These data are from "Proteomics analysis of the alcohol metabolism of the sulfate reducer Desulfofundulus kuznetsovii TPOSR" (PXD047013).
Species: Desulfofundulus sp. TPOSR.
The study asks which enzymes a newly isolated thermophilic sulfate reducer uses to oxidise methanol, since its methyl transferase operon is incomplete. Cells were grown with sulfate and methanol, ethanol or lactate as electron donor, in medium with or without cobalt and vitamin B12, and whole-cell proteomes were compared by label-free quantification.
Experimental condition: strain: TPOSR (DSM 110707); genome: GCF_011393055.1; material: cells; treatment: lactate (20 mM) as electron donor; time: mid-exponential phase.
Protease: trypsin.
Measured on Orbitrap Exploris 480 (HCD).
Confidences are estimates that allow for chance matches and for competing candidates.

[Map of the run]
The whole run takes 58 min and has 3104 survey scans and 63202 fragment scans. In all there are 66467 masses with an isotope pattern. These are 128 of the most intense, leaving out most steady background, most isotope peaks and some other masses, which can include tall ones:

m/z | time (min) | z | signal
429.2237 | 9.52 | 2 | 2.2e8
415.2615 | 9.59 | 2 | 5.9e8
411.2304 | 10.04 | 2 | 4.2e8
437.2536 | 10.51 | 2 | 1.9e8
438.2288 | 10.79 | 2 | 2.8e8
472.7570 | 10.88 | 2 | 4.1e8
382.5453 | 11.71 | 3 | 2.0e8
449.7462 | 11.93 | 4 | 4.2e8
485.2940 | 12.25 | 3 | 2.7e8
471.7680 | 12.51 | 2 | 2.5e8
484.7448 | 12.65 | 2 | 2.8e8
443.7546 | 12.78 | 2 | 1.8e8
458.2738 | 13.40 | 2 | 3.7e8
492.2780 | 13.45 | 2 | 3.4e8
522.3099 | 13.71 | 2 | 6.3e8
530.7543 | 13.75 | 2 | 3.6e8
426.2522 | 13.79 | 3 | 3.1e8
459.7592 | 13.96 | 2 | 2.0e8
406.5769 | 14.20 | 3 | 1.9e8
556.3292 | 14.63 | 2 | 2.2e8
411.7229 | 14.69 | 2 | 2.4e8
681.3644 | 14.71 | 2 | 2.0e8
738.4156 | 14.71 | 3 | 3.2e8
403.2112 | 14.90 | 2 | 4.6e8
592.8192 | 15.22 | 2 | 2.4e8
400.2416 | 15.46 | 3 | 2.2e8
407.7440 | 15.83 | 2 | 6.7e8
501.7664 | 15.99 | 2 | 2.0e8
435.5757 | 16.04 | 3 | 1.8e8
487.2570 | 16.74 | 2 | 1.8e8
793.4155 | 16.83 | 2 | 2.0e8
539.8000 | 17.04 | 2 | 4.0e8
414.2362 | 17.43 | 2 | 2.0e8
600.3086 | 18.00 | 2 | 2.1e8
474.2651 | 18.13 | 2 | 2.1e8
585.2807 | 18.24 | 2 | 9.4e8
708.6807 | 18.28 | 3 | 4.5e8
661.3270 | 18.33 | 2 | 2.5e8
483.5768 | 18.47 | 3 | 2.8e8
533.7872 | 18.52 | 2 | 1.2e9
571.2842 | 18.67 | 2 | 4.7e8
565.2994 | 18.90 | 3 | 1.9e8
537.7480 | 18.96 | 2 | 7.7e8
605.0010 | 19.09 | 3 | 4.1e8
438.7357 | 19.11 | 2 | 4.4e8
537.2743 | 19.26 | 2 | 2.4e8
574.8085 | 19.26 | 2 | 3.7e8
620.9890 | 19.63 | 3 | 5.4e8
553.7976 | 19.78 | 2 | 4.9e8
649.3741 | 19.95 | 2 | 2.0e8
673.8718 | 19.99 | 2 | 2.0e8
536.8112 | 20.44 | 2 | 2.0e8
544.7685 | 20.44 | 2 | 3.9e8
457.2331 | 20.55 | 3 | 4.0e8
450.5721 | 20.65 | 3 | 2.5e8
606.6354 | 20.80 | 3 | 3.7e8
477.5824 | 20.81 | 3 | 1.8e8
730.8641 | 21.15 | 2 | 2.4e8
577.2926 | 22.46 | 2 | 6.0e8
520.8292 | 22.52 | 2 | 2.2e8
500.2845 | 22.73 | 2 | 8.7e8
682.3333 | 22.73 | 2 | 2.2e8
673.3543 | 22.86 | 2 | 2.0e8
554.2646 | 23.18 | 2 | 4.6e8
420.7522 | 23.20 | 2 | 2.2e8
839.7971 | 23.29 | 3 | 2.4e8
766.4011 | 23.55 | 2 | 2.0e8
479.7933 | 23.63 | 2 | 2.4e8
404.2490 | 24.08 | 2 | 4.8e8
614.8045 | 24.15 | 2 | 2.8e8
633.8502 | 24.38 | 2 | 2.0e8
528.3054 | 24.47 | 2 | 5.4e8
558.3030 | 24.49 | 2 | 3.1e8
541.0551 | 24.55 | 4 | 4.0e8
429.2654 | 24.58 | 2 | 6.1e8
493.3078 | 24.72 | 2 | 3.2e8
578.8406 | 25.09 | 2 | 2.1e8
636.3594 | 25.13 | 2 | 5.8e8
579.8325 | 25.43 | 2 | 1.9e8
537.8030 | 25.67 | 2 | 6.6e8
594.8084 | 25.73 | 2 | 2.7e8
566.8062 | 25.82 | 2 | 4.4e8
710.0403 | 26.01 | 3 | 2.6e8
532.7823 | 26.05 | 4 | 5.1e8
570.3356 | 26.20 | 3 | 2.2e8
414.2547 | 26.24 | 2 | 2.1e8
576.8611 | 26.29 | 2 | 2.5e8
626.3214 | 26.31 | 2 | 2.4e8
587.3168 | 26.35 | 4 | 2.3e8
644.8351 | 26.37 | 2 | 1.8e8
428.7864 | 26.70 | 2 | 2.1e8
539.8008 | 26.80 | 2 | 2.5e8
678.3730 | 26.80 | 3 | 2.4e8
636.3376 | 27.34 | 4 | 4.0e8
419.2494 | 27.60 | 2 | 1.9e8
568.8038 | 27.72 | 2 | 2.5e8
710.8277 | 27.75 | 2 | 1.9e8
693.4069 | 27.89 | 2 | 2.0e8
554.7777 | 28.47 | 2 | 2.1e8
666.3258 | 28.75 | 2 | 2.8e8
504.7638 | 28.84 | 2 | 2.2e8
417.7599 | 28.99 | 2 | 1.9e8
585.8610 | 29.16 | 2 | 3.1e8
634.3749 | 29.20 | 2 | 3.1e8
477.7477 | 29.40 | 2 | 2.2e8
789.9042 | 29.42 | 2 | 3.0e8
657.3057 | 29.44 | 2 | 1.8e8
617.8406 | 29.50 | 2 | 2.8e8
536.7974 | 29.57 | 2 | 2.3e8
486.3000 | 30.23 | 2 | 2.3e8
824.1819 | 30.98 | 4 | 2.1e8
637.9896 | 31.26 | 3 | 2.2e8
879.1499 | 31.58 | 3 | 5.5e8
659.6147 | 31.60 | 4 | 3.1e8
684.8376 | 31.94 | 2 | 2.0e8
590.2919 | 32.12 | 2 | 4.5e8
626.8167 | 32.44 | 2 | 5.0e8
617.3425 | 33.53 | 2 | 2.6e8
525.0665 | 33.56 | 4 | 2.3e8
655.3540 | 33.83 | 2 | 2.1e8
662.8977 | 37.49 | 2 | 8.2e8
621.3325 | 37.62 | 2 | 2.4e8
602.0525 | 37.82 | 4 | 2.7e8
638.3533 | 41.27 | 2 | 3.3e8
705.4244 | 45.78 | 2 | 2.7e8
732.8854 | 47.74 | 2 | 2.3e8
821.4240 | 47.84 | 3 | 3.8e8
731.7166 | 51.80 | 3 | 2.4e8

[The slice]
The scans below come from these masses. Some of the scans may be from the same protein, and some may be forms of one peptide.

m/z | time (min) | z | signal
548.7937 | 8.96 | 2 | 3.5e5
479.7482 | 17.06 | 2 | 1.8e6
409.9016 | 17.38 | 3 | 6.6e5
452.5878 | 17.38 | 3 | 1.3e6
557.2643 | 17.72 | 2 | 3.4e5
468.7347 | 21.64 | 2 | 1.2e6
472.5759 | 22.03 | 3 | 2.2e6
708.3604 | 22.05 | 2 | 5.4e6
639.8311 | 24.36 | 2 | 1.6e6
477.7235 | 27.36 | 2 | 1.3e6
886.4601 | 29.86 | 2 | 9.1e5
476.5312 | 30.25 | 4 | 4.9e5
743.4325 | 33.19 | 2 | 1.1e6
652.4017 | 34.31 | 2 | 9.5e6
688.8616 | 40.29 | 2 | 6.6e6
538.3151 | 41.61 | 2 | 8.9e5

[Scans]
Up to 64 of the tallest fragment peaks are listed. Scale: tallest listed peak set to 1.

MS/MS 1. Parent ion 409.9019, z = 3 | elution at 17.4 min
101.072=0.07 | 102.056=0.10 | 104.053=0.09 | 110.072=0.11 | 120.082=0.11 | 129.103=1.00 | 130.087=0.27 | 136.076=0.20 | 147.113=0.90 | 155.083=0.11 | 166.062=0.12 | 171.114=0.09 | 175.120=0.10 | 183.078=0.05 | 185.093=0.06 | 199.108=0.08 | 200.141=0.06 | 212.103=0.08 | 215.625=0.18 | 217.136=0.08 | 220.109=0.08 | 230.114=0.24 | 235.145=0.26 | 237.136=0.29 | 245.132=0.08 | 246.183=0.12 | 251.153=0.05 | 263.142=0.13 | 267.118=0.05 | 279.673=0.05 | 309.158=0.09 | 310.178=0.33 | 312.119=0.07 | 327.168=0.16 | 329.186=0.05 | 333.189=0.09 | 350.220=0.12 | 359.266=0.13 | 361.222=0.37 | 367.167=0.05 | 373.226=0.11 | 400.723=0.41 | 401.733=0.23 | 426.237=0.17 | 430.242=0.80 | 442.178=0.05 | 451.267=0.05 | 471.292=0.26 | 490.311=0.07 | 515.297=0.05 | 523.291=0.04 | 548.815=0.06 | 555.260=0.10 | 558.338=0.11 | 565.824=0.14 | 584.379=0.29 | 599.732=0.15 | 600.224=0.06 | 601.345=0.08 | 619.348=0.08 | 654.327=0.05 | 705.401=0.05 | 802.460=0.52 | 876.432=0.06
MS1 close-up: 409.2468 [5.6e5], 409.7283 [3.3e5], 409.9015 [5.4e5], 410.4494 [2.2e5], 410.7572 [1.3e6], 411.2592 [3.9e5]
What it could be:
* PTQVPFKPTGR: 0.99
Protein: CxxC-x17-CxxC domain-containing protein (SAMN02745219_00376, A0A1M6BB84, Desulfofundulus thermosubterraneus)
Fragment ions: 101.072 (imm. Q), 120.082 (imm. F), 171.114 (a2), 175.120 (y1), 199.108 (b2), 215.625 (y4(2+)), 279.673 (y5(2+)), 309.158 (b3-H2O), 327.168 (b3), 329.186 (internal TQV), 333.189 (y3), 373.226 (internal PFK), 401.733 (y7(2+)), 426.237 (b4), 430.242 (y4), 451.267 (y8(2+)), 515.297 (y9(2+)), 523.291 (b5), 558.338 (y5), 565.824 (y10(2+)), 705.401 (y6), 802.460 (y7)

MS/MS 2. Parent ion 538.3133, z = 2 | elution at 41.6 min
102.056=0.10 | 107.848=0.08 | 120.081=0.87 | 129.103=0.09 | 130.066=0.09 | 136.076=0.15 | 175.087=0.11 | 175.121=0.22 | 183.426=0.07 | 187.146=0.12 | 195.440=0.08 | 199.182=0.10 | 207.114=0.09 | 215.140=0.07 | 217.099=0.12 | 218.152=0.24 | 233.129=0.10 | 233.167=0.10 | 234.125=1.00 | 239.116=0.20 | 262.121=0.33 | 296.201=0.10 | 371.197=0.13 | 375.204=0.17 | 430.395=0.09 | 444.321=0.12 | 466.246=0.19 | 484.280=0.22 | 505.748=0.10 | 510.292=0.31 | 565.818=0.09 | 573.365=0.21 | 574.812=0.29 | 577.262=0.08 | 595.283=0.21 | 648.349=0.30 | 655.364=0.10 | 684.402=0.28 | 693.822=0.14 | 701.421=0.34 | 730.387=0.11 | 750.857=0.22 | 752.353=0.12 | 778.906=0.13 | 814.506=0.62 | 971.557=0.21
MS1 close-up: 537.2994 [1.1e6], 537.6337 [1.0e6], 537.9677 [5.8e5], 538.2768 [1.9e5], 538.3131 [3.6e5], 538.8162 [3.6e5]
What it could be:
* NFLQELIAK: 0.99
Protein: Polyhydroxyalkanoate synthesis regulator phasin (SAMN02745219_00987, A0A1M6DNP5, Desulfofundulus thermosubterraneus)
Fragment ions: 102.056 (imm. E), 120.081 (imm. F), 129.103 (y1-H2O), 218.152 (y2), 234.125 (a2), 262.121 (b2), 371.197 (internal LQE), 375.204 (b3), 444.321 (y4), 484.280 (internal LQEL), 573.365 (y5), 684.402 (y6-NH3), 701.421 (y6), 814.506 (y7)

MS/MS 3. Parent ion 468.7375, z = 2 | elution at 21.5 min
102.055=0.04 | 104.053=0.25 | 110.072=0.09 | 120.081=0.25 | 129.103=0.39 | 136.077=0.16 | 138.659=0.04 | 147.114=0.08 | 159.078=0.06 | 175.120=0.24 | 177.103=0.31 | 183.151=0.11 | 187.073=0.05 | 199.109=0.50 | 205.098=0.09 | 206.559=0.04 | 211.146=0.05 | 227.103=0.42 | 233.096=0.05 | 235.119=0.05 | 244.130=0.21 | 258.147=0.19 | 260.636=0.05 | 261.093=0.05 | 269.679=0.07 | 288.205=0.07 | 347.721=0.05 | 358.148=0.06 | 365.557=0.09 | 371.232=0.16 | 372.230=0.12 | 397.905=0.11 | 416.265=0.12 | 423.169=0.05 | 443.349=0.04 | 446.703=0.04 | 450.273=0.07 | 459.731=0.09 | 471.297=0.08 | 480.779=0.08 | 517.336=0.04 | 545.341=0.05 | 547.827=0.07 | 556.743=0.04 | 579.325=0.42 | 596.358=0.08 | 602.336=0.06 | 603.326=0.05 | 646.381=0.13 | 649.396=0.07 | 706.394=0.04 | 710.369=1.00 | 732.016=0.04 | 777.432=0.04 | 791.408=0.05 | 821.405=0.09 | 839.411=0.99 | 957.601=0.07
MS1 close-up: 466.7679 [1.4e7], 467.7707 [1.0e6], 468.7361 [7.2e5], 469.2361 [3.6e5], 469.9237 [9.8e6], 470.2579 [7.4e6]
What it could be:
* PEMYQLR: 0.99
Protein: Fe-S oxidoreductase (SAMN02745219_00879, A0A1M6DAP5, Desulfofundulus thermosubterraneus)
Fragment ions: 102.055 (imm. E), 104.053 (imm. M), 136.077 (imm. Y), 175.120 (y1), 199.109 (a2), 227.103 (b2), 233.096 (internal EM-CO), 261.093 (internal EM), 288.205 (y2), 358.148 (b3), 416.265 (y3), 423.169 (internal MYQ), 459.731 (prec-H2O(2+)), 579.325 (y4), 710.369 (y5), 821.405 (y6-H2O), 839.411 (y6)

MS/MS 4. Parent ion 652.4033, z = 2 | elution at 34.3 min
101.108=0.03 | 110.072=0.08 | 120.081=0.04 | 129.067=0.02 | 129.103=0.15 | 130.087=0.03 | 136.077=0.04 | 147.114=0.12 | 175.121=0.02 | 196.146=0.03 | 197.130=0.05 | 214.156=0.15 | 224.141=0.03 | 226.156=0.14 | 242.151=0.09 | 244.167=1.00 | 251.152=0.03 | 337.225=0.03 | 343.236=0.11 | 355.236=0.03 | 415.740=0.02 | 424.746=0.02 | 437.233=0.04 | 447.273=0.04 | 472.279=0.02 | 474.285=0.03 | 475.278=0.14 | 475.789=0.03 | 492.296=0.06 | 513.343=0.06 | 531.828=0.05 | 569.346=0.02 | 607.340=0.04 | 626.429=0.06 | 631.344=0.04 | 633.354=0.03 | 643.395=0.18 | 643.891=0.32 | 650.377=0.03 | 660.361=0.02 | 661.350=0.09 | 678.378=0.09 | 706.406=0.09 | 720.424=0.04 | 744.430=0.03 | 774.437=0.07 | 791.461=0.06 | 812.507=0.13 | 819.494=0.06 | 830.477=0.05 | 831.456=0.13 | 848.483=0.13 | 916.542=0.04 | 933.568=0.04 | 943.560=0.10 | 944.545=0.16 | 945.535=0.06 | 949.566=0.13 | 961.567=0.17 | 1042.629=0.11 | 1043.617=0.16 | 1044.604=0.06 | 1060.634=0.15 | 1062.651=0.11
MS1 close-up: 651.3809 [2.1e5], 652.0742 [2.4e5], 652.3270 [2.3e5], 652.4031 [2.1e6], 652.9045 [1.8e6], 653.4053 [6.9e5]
What it could be:
* QILHWLGIVPK: 0.99
Protein: Fe-S oxidoreductase (SAMN02745219_00879, A0A1M6DAP5, Desulfofundulus thermosubterraneus)
Fragment ions: 101.108 (imm. K), 110.072 (imm. H), 129.103 (y1-H2O), 130.087 (y1-NH3), 147.114 (y1), 197.130 (internal VP), 214.156 (a2), 224.141 (b2-H2O), 226.156 (y2-H2O), 242.151 (b2), 244.167 (y2), 251.152 (internal LH), 337.225 (b3-H2O), 343.236 (y3), 355.236 (b3), 415.740 (b7-H2O(2+)), 424.746 (b7(2+)), 437.233 (internal LHW), 472.279 (b8-H2O(2+)), 474.285 (b4-H2O), 492.296 (b4), 513.343 (y5), 531.828 (y9(2+)), 626.429 (y6), 643.395 (prec-H2O(2+)), 643.891 (prec-NH3(2+)), 650.377 (a5), 660.361 (b5-H2O), 661.350 (b5-NH3), 678.378 (b5), 774.437 (b6-NH3), 791.461 (b6), 812.507 (y7), 830.477 (b7-H2O), 831.456 (b7-NH3), 848.483 (b7), 933.568 (a8), 943.560 (b8-H2O), 944.545 (b8-NH3), 949.566 (y8), 961.567 (b8), 1042.629 (b9-H2O), 1043.617 (b9-NH3), 1060.634 (b9), 1062.651 (y9)

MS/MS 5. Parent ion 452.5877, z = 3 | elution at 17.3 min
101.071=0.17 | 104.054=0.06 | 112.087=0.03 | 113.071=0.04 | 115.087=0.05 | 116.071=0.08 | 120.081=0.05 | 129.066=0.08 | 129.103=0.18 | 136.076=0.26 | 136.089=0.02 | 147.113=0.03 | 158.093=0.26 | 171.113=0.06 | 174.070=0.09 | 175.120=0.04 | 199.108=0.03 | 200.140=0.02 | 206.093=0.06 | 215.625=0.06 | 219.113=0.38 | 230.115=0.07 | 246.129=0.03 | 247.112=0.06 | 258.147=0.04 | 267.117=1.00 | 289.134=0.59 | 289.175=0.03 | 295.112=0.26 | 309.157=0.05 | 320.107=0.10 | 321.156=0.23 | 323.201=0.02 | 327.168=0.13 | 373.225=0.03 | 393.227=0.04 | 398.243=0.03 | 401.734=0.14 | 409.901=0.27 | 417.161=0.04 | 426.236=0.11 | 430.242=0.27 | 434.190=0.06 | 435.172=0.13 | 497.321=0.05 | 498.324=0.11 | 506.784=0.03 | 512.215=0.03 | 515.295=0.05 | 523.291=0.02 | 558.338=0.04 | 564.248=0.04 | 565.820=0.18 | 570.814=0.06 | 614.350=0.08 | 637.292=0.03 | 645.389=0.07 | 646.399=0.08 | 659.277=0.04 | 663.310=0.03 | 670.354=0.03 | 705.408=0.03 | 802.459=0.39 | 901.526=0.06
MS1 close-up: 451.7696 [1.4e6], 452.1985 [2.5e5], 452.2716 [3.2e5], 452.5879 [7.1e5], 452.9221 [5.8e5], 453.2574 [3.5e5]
Against scan 1, the neutral mass is about 128.06 Da heavier. The two peak together, so the shorter may have broken off the longer in the ion source. The peaks in common include scan 1's y4, y4(2+), y5, y6, y7, y7(2+), y9(2+) and y10(2+). Shifted by that mass: scan 1's b2 to 327.168 (b4 here).
What it could be:
* GAPTQVPFKPTGR: 0.99
Protein: CxxC-x17-CxxC domain-containing protein (SAMN02745219_00376, A0A1M6BB84, Desulfofundulus thermosubterraneus)
Fragment ions: 101.071 (a2), 112.087 (imm. R-NH3), 120.081 (imm. F), 129.066 (b2), 158.093 (y1-NH3), 175.120 (y1), 215.625 (y4(2+)), 309.157 (b4-H2O), 327.168 (b4), 373.225 (internal PFK), 401.734 (y7(2+)), 409.901 (y11(3+)), 426.236 (internal PTQV), 430.242 (y4), 506.784 (y9-NH3(2+)), 515.295 (y9(2+)), 523.291 (internal PTQVP), 558.338 (y5), 565.820 (y10(2+)), 614.350 (y11(2+)), 670.354 (internal PTQVPF), 705.408 (y6), 802.459 (y7), 901.526 (y8)

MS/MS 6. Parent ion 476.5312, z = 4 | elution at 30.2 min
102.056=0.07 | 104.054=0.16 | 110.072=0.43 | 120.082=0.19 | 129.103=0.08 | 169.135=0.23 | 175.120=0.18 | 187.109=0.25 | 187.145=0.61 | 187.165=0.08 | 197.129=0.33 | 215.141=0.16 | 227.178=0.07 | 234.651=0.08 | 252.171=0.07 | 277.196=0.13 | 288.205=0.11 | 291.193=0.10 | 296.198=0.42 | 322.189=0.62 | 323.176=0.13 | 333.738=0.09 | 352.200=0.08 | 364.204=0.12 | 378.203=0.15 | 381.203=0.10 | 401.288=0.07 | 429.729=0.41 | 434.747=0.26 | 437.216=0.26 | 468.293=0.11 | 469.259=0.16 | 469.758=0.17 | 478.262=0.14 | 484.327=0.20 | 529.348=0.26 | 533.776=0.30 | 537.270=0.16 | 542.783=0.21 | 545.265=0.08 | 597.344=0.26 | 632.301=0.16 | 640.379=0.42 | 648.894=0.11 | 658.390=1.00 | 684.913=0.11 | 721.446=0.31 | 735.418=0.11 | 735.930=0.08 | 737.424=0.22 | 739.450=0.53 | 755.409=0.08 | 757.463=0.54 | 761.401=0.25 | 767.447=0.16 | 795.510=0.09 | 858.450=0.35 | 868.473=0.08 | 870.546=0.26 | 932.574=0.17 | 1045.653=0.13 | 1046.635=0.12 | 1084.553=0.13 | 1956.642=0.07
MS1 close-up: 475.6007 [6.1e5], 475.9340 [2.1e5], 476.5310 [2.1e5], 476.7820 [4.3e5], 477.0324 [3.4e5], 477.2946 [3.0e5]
What it could be:
* ITRLPLTLHPPGAVDFR: 0.98
Protein: PAS domain S-box-containing protein/diguanylate cyclase (GGDEF) domain-containing protein (SAMN02745219_02719, A0A1M6JWU6, Desulfofundulus thermosubterraneus)
Fragment ions: 110.072 (imm. H), 120.082 (imm. F), 175.120 (y1), 187.145 (a2), 197.129 (b2-H2O), 215.141 (b2), 291.193 (b5(2+)), 322.189 (y2), 323.176 (internal PPGA), 352.200 (internal TLH), 381.203 (y7(2+)), 429.729 (y8(2+)), 437.216 (y3), 468.293 (internal TRLP), 484.327 (b4), 537.270 (internal PPGAVD), 597.344 (y16(3+)), 640.379 (b12-NH3(2+)), 648.894 (b12(2+)), 761.401 (y7), 795.510 (b7), 858.450 (y8), 1045.653 (b9)

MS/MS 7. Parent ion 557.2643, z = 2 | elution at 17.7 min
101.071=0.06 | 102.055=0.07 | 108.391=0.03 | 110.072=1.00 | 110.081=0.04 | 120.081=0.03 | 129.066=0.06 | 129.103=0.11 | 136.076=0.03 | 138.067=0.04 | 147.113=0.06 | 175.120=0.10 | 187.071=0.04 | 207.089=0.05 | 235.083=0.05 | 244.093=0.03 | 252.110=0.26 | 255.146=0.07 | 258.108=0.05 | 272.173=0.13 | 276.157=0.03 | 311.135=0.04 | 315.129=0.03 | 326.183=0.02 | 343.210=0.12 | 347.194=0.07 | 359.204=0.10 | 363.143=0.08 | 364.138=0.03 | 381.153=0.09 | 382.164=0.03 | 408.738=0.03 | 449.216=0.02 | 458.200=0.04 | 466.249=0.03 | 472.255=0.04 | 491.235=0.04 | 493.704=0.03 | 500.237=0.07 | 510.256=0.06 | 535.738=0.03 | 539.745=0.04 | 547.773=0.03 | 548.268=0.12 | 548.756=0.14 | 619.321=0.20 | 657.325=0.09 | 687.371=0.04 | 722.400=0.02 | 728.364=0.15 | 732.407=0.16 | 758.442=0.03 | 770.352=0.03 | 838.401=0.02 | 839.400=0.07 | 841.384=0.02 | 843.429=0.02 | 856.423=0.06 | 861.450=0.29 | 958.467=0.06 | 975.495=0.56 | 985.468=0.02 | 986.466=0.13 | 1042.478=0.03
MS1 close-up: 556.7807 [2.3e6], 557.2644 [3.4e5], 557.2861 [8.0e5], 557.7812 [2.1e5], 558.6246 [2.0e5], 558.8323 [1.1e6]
What it could be:
* AGEQAFYAEK: 0.99
Protein: CxxC-x17-CxxC domain-containing protein (SAMN02745219_00376, A0A1M6BB84, Desulfofundulus thermosubterraneus)
Fragment ions: 101.071 (a2), 102.055 (imm. E), 120.081 (imm. F), 129.066 (b2), 129.103 (y1-H2O), 136.076 (imm. Y), 147.113 (y1), 258.108 (b3), 276.157 (y2), 315.129 (internal GEQ), 347.194 (y3), 510.256 (y4), 548.756 (prec-NH3(2+)), 657.325 (y5), 728.364 (y6), 839.400 (y7-NH3), 856.423 (y7), 985.468 (y8), 1042.478 (y9)

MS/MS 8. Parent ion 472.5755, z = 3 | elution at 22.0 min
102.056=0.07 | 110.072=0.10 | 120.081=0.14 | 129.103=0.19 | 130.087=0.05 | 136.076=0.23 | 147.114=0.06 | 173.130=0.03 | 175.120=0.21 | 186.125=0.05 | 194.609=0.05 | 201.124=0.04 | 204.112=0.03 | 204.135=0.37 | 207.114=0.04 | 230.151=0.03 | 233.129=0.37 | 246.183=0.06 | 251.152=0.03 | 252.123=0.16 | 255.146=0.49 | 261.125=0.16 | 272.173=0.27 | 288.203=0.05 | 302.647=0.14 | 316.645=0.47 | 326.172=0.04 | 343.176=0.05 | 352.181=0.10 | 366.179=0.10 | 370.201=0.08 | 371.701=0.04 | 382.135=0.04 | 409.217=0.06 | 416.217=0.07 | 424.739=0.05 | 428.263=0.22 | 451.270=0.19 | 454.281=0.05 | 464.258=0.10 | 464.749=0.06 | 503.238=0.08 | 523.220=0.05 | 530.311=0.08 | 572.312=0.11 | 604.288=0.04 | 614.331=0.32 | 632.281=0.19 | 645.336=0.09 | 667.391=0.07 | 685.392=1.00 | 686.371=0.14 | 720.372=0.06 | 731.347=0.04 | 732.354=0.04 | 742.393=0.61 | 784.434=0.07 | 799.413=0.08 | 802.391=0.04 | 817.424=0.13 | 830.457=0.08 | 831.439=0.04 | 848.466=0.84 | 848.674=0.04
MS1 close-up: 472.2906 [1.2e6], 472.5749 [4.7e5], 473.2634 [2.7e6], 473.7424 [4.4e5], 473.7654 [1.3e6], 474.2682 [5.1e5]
What it could be:
* HIHDEVAYYIR: 0.80
* HLHDEVAYYIR: 0.20
Protein: Fe-S oxidoreductase (SAMN02745219_00879, A0A1M6DAP5, Desulfofundulus thermosubterraneus)
Fragment ions for the leading candidate: 102.056 (imm. E), 110.072 (imm. H), 136.076 (imm. Y), 175.120 (y1), 194.609 (b3(2+)), 251.152 (b2), 252.123 (b4(2+)), 288.203 (y2), 316.645 (b5(2+)), 366.179 (b6(2+)), 370.201 (b3-H2O), 382.135 (internal HDE), 451.270 (y3), 503.238 (b4), 604.288 (a5), 614.331 (y4), 632.281 (b5), 731.347 (b6), 784.434 (y6), 802.391 (b7)

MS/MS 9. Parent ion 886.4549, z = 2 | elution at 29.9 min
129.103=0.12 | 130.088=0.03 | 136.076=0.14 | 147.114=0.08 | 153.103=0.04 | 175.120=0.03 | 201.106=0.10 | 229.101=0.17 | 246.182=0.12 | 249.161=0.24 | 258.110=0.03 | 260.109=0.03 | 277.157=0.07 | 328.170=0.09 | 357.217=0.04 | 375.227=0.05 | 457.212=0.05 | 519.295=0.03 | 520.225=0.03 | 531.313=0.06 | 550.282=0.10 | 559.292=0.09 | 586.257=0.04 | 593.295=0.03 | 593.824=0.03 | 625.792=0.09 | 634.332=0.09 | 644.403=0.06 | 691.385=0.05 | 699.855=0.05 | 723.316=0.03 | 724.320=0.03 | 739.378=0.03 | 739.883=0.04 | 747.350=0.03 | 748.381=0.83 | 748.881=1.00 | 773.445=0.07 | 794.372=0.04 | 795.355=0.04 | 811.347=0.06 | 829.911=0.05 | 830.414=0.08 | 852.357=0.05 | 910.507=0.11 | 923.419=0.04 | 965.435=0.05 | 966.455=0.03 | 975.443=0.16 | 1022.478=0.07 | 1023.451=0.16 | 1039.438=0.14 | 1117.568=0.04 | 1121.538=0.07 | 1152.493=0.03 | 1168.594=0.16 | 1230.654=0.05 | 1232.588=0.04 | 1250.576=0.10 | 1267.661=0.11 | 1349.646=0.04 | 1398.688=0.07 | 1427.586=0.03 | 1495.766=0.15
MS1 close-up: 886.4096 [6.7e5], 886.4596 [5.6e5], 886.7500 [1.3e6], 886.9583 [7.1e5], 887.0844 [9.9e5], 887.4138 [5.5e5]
What it could be:
* LYPMVEEHELGVEVK: 0.99
Protein: Fe-S oxidoreductase (SAMN02745219_00879, A0A1M6DAP5, Desulfofundulus thermosubterraneus)
Fragment ions: 129.103 (y1-H2O), 130.088 (y1-NH3), 136.076 (imm. Y), 147.114 (y1), 201.106 (internal PM-CO), 229.101 (internal PM), 246.182 (y2), 249.161 (a2), 277.157 (b2), 328.170 (internal PMV), 357.217 (y3-H2O), 375.227 (y3), 457.212 (internal PMVE), 531.313 (y5), 586.257 (internal PMVEE), 634.332 (y11(2+)), 644.403 (y6), 699.855 (y12(2+)), 723.316 (internal PMVEEH), 739.378 (y13-H2O(2+)), 739.883 (y13-H2O(2+) 13C), 748.381 (y13(2+)), 748.881 (y13(2+) 13C), 773.445 (y7), 829.911 (y14(2+)), 830.414 (y14(2+) 13C), 910.507 (y8), 1168.594 (y10), 1267.661 (y11), 1398.688 (y12), 1495.766 (y13)

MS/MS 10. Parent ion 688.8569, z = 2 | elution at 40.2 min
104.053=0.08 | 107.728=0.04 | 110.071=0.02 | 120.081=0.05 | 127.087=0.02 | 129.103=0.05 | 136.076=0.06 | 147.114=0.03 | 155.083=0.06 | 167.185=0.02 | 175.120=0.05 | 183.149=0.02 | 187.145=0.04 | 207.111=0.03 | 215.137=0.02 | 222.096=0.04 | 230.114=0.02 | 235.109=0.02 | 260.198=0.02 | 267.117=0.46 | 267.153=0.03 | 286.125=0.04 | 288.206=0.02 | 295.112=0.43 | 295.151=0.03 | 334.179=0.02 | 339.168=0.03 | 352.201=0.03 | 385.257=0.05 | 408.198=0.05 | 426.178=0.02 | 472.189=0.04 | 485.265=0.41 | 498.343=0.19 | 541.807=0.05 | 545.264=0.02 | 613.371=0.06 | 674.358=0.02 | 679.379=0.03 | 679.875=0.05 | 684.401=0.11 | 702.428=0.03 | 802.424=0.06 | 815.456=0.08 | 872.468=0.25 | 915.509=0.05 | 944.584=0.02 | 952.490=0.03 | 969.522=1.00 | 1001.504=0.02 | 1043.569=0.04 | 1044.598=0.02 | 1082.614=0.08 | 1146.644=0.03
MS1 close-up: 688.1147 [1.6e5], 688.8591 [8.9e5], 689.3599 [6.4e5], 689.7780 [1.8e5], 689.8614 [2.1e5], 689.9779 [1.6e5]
What it could be:
* MYLPGMADLPLR: 0.90
Protein: Fe-S oxidoreductase (SAMN02745219_00879, A0A1M6DAP5, Desulfofundulus thermosubterraneus)
Fragment ions: 104.053 (imm. M), 127.087 (internal PG-CO), 136.076 (imm. Y), 155.083 (internal PG), 175.120 (y1), 267.117 (a2), 286.125 (internal PGM), 288.206 (y2), 295.112 (b2), 385.257 (y3), 408.198 (b3), 472.189 (internal PGMAD), 485.265 (y9(2+)), 498.343 (y4), 541.807 (y10(2+)), 613.371 (y5), 684.401 (y6), 815.456 (y7), 872.468 (y8), 952.490 (y9-NH3), 969.522 (y9), 1082.614 (y10)

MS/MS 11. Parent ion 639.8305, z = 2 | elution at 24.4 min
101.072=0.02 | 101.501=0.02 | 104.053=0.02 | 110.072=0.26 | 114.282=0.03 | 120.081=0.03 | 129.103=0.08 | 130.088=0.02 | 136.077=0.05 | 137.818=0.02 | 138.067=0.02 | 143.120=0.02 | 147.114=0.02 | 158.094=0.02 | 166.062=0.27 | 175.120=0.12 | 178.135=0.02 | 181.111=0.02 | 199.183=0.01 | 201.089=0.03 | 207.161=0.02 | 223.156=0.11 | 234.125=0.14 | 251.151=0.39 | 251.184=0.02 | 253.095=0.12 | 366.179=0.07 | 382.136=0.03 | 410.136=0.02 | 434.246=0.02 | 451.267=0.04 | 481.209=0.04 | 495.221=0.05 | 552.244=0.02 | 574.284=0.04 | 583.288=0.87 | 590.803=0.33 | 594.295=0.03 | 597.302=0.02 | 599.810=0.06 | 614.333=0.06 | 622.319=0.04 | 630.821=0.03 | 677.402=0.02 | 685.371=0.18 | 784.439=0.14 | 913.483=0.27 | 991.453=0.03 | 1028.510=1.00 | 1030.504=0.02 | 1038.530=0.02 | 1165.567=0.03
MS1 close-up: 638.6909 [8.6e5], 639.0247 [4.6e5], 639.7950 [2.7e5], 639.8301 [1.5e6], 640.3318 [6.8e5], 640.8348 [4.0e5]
What it could be:
* IHDEVAYYIR: 0.80
* LHDEVAYYIR: 0.20
Protein: Fe-S oxidoreductase (SAMN02745219_00879, A0A1M6DAP5, Desulfofundulus thermosubterraneus)
Fragment ions for the leading candidate: 110.072 (imm. H), 136.077 (imm. Y), 158.094 (y1-NH3), 175.120 (y1), 223.156 (a2), 251.151 (b2), 253.095 (internal HD), 366.179 (b3), 382.136 (internal HDE), 434.246 (y3-NH3), 451.267 (y3), 481.209 (internal HDEV), 495.221 (b4), 574.284 (y9-H2O(2+)), 583.288 (y9(2+)), 594.295 (b5), 597.302 (y4-NH3), 614.333 (y4), 630.821 (prec-H2O(2+)), 685.371 (y5), 784.439 (y6), 913.483 (y7), 991.453 (b8), 1028.510 (y8), 1165.567 (y9)

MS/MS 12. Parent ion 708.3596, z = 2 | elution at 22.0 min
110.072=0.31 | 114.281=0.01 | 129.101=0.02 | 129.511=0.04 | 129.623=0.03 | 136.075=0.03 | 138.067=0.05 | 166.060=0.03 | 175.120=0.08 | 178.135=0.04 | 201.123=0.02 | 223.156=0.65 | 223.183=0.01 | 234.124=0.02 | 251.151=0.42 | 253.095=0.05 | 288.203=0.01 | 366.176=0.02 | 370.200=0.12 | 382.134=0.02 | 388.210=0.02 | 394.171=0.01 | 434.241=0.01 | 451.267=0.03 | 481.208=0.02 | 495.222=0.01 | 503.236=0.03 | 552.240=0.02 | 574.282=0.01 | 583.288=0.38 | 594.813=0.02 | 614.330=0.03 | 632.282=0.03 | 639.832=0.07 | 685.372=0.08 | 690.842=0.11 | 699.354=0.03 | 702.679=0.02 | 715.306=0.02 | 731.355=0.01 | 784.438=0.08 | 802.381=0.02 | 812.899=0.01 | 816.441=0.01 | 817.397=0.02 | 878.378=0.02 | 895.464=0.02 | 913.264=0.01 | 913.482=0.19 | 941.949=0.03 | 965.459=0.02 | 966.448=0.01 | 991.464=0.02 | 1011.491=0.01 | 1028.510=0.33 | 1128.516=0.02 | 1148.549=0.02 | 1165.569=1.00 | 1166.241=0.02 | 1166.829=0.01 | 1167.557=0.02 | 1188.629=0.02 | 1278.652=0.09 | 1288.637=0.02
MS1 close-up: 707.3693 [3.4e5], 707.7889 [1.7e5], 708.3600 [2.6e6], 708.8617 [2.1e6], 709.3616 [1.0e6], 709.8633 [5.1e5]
What it could be:
* HIHDEVAYYIR: 0.80
* HLHDEVAYYIR: 0.20
Protein: Fe-S oxidoreductase (SAMN02745219_00879, A0A1M6DAP5, Desulfofundulus thermosubterraneus)
Fragment ions for the leading candidate: 110.072 (imm. H), 136.075 (imm. Y), 175.120 (y1), 223.156 (a2), 251.151 (b2), 253.095 (internal HD), 288.203 (y2), 366.176 (b6(2+)), 370.200 (b3-H2O), 388.210 (b3), 434.241 (y3-NH3), 451.267 (y3), 481.208 (internal HDEV), 495.222 (internal IHDE), 503.236 (b4), 574.282 (y9-H2O(2+)), 583.288 (y9(2+)), 614.330 (y4), 632.282 (b5), 639.832 (y10(2+)), 685.372 (y5), 699.354 (prec-H2O(2+)), 731.355 (b6), 784.438 (y6), 802.381 (b7), 895.464 (y7-H2O), 913.482 (y7), 965.459 (b8), 1011.491 (y8-NH3), 1028.510 (y8), 1128.516 (b9), 1148.549 (y9-NH3), 1165.569 (y9), 1278.652 (y10)

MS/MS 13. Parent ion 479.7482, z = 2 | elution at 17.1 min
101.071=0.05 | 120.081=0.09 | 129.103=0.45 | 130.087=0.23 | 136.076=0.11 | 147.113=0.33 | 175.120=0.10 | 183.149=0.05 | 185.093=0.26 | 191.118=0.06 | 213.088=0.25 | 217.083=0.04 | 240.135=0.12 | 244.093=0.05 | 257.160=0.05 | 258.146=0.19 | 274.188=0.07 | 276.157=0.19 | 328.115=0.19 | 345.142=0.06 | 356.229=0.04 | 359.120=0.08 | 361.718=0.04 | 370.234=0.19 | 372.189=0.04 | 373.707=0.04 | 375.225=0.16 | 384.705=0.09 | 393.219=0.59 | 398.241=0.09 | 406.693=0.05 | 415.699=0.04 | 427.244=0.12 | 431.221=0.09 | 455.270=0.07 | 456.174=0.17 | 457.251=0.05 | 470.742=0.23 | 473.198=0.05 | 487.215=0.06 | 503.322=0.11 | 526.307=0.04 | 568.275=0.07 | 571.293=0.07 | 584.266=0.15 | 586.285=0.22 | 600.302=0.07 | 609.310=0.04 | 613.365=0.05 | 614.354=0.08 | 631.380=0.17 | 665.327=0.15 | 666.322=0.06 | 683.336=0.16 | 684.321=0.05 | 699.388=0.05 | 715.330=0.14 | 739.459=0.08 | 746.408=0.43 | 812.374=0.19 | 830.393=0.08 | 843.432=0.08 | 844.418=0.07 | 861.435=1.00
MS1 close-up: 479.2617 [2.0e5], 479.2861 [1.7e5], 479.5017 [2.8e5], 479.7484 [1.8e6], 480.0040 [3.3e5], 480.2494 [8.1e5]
What it could be:
* PDDQKVEK: 0.99
Protein: a variant or close relative of Fe-S oxidoreductase (SAMN02745219_00879, A0A1M6DAP5, Desulfofundulus thermosubterraneus)
Fragment ions: 101.071 (imm. Q), 129.103 (y1-H2O), 130.087 (y1-NH3), 147.113 (y1), 185.093 (a2), 213.088 (b2), 244.093 (internal DQ), 257.160 (internal QK), 258.146 (y2-H2O), 276.157 (y2), 328.115 (b3), 356.229 (internal QKV), 359.120 (internal DDQ), 372.189 (internal DQK), 373.707 (y6(2+)), 375.225 (y3), 406.693 (b7(2+)), 431.221 (y7(2+)), 456.174 (b4), 470.742 (prec-H2O(2+)), 487.215 (internal DDQK), 503.322 (y4), 584.266 (b5), 613.365 (y5-H2O), 614.354 (y5-NH3), 631.380 (y5), 665.327 (b6-H2O), 683.336 (b6), 746.408 (y6), 812.374 (b7), 861.435 (y7)

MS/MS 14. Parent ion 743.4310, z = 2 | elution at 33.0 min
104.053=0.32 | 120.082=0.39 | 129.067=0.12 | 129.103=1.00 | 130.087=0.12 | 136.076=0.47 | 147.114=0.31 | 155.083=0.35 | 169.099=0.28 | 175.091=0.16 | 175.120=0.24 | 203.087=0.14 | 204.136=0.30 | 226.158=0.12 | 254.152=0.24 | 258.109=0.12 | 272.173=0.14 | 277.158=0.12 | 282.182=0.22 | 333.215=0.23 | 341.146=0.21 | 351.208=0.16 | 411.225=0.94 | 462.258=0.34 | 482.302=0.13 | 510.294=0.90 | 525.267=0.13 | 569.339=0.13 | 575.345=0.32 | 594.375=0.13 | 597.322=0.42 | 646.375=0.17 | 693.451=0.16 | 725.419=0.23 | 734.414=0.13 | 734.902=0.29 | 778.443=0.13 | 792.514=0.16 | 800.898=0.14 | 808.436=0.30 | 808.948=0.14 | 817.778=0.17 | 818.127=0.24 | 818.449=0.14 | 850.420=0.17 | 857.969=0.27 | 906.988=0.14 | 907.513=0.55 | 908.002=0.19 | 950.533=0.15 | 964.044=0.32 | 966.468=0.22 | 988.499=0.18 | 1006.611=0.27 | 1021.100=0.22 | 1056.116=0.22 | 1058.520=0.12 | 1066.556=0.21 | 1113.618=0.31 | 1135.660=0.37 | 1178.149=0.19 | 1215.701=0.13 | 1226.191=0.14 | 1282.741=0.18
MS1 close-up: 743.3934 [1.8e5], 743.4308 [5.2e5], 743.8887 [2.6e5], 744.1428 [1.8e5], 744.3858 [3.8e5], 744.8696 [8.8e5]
What it could be: no peptide assigned

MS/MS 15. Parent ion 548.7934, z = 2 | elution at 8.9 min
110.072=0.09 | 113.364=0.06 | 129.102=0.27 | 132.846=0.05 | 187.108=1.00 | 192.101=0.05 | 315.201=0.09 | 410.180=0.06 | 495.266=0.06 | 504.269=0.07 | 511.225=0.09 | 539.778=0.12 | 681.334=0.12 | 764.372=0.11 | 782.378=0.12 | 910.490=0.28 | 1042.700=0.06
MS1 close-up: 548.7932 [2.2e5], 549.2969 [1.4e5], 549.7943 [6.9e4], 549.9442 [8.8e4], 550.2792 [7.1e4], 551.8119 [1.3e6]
What it could be:
* TGNHTGLTKPA: 0.99
Protein: Fe-S oxidoreductase (SAMN02745219_00879, A0A1M6DAP5, Desulfofundulus thermosubterraneus)
Fragment ions: 110.072 (imm. H), 187.108 (y2), 315.201 (y3), 410.180 (b4), 495.266 (b10-H2O(2+)), 504.269 (b10(2+)), 511.225 (b5), 539.778 (prec-H2O(2+)), 681.334 (b7), 764.372 (b8-H2O), 782.378 (b8), 910.490 (b9)

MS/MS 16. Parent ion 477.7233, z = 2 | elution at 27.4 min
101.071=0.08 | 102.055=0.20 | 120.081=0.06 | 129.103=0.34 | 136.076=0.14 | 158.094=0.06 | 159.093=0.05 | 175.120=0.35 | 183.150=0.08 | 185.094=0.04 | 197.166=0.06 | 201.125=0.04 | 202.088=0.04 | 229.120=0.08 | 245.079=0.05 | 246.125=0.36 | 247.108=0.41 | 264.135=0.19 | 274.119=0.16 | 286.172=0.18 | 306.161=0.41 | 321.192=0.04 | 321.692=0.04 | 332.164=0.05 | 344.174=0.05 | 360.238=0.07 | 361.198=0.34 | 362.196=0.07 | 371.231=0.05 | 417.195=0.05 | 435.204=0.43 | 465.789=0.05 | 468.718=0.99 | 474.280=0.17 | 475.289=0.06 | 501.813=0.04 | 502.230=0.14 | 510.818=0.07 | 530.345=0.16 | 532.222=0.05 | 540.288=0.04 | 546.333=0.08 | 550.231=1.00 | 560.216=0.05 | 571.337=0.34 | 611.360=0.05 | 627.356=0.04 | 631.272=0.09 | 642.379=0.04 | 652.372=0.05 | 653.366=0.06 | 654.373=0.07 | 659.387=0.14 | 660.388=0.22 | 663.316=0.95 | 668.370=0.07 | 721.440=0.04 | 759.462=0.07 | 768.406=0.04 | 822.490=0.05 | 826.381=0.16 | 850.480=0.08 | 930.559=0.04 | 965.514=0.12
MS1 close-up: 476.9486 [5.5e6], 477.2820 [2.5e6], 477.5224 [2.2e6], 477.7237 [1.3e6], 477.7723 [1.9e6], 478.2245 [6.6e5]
What it could be:
* QYLDEMR: 0.99
Protein: Fe-S oxidoreductase (SAMN02745219_00879, A0A1M6DAP5, Desulfofundulus thermosubterraneus)
Fragment ions: 101.071 (a1), 102.055 (imm. E), 136.076 (imm. Y), 158.094 (y1-NH3), 175.120 (y1), 201.125 (internal LD-CO), 229.120 (internal LD), 245.079 (internal DE), 264.135 (a2), 274.119 (b2-H2O), 306.161 (y2), 332.164 (y5(2+)), 417.195 (y3-H2O), 435.204 (y3), 468.718 (prec-H2O(2+)), 502.230 (b4-H2O), 532.222 (y4-H2O), 550.231 (y4), 631.272 (b5-H2O), 663.316 (y5), 826.381 (y6)

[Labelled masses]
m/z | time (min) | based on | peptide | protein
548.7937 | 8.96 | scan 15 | TGNHTGLTKPA | Fe-S oxidoreductase (A0A1M6DAP5)
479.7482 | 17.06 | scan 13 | PDDQKVEK | a variant or close relative of Fe-S oxidoreductase (A0A1M6DAP5)
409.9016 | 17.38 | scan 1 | PTQVPFKPTGR | CxxC-x17-CxxC domain-containing protein (A0A1M6BB84)
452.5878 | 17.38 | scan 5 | GAPTQVPFKPTGR | CxxC-x17-CxxC domain-containing protein (A0A1M6BB84)
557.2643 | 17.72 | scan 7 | AGEQAFYAEK | CxxC-x17-CxxC domain-containing protein (A0A1M6BB84)
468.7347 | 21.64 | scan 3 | PEMYQLR | Fe-S oxidoreductase (A0A1M6DAP5)
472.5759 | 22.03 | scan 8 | HIHDEVAYYIR (I or L uncertain) | Fe-S oxidoreductase (A0A1M6DAP5)
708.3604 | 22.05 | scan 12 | HIHDEVAYYIR (I or L uncertain) | Fe-S oxidoreductase (A0A1M6DAP5)
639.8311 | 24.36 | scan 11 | IHDEVAYYIR (I or L uncertain) | Fe-S oxidoreductase (A0A1M6DAP5)
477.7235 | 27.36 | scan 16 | QYLDEMR | Fe-S oxidoreductase (A0A1M6DAP5)
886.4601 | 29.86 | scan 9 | LYPMVEEHELGVEVK | Fe-S oxidoreductase (A0A1M6DAP5)
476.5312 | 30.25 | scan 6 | ITRLPLTLHPPGAVDFR | PAS domain S-box-containing protein/diguanylate cyclase (GGDEF) domain-containing protein (A0A1M6JWU6)
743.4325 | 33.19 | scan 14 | unknown | -
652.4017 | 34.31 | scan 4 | QILHWLGIVPK | Fe-S oxidoreductase (A0A1M6DAP5)
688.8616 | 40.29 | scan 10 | MYLPGMADLPLR | Fe-S oxidoreductase (A0A1M6DAP5)
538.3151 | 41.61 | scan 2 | NFLQELIAK | Polyhydroxyalkanoate synthesis regulator phasin (A0A1M6DNP5)

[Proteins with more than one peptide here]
- Scans 1, 5 and 7: 3 peptides of CxxC-x17-CxxC domain-containing protein (SAMN02745219_00376, A0A1M6BB84, Desulfofundulus thermosubterraneus). These scans cover residues 21-30 and 70-82 of its 100 residues.
- Scans 3, 4, 8, 9, 10, 11, 12, 13, 15 and 16: 9 peptides of Fe-S oxidoreductase (SAMN02745219_00879, A0A1M6DAP5, Desulfofundulus thermosubterraneus) or of its close relatives.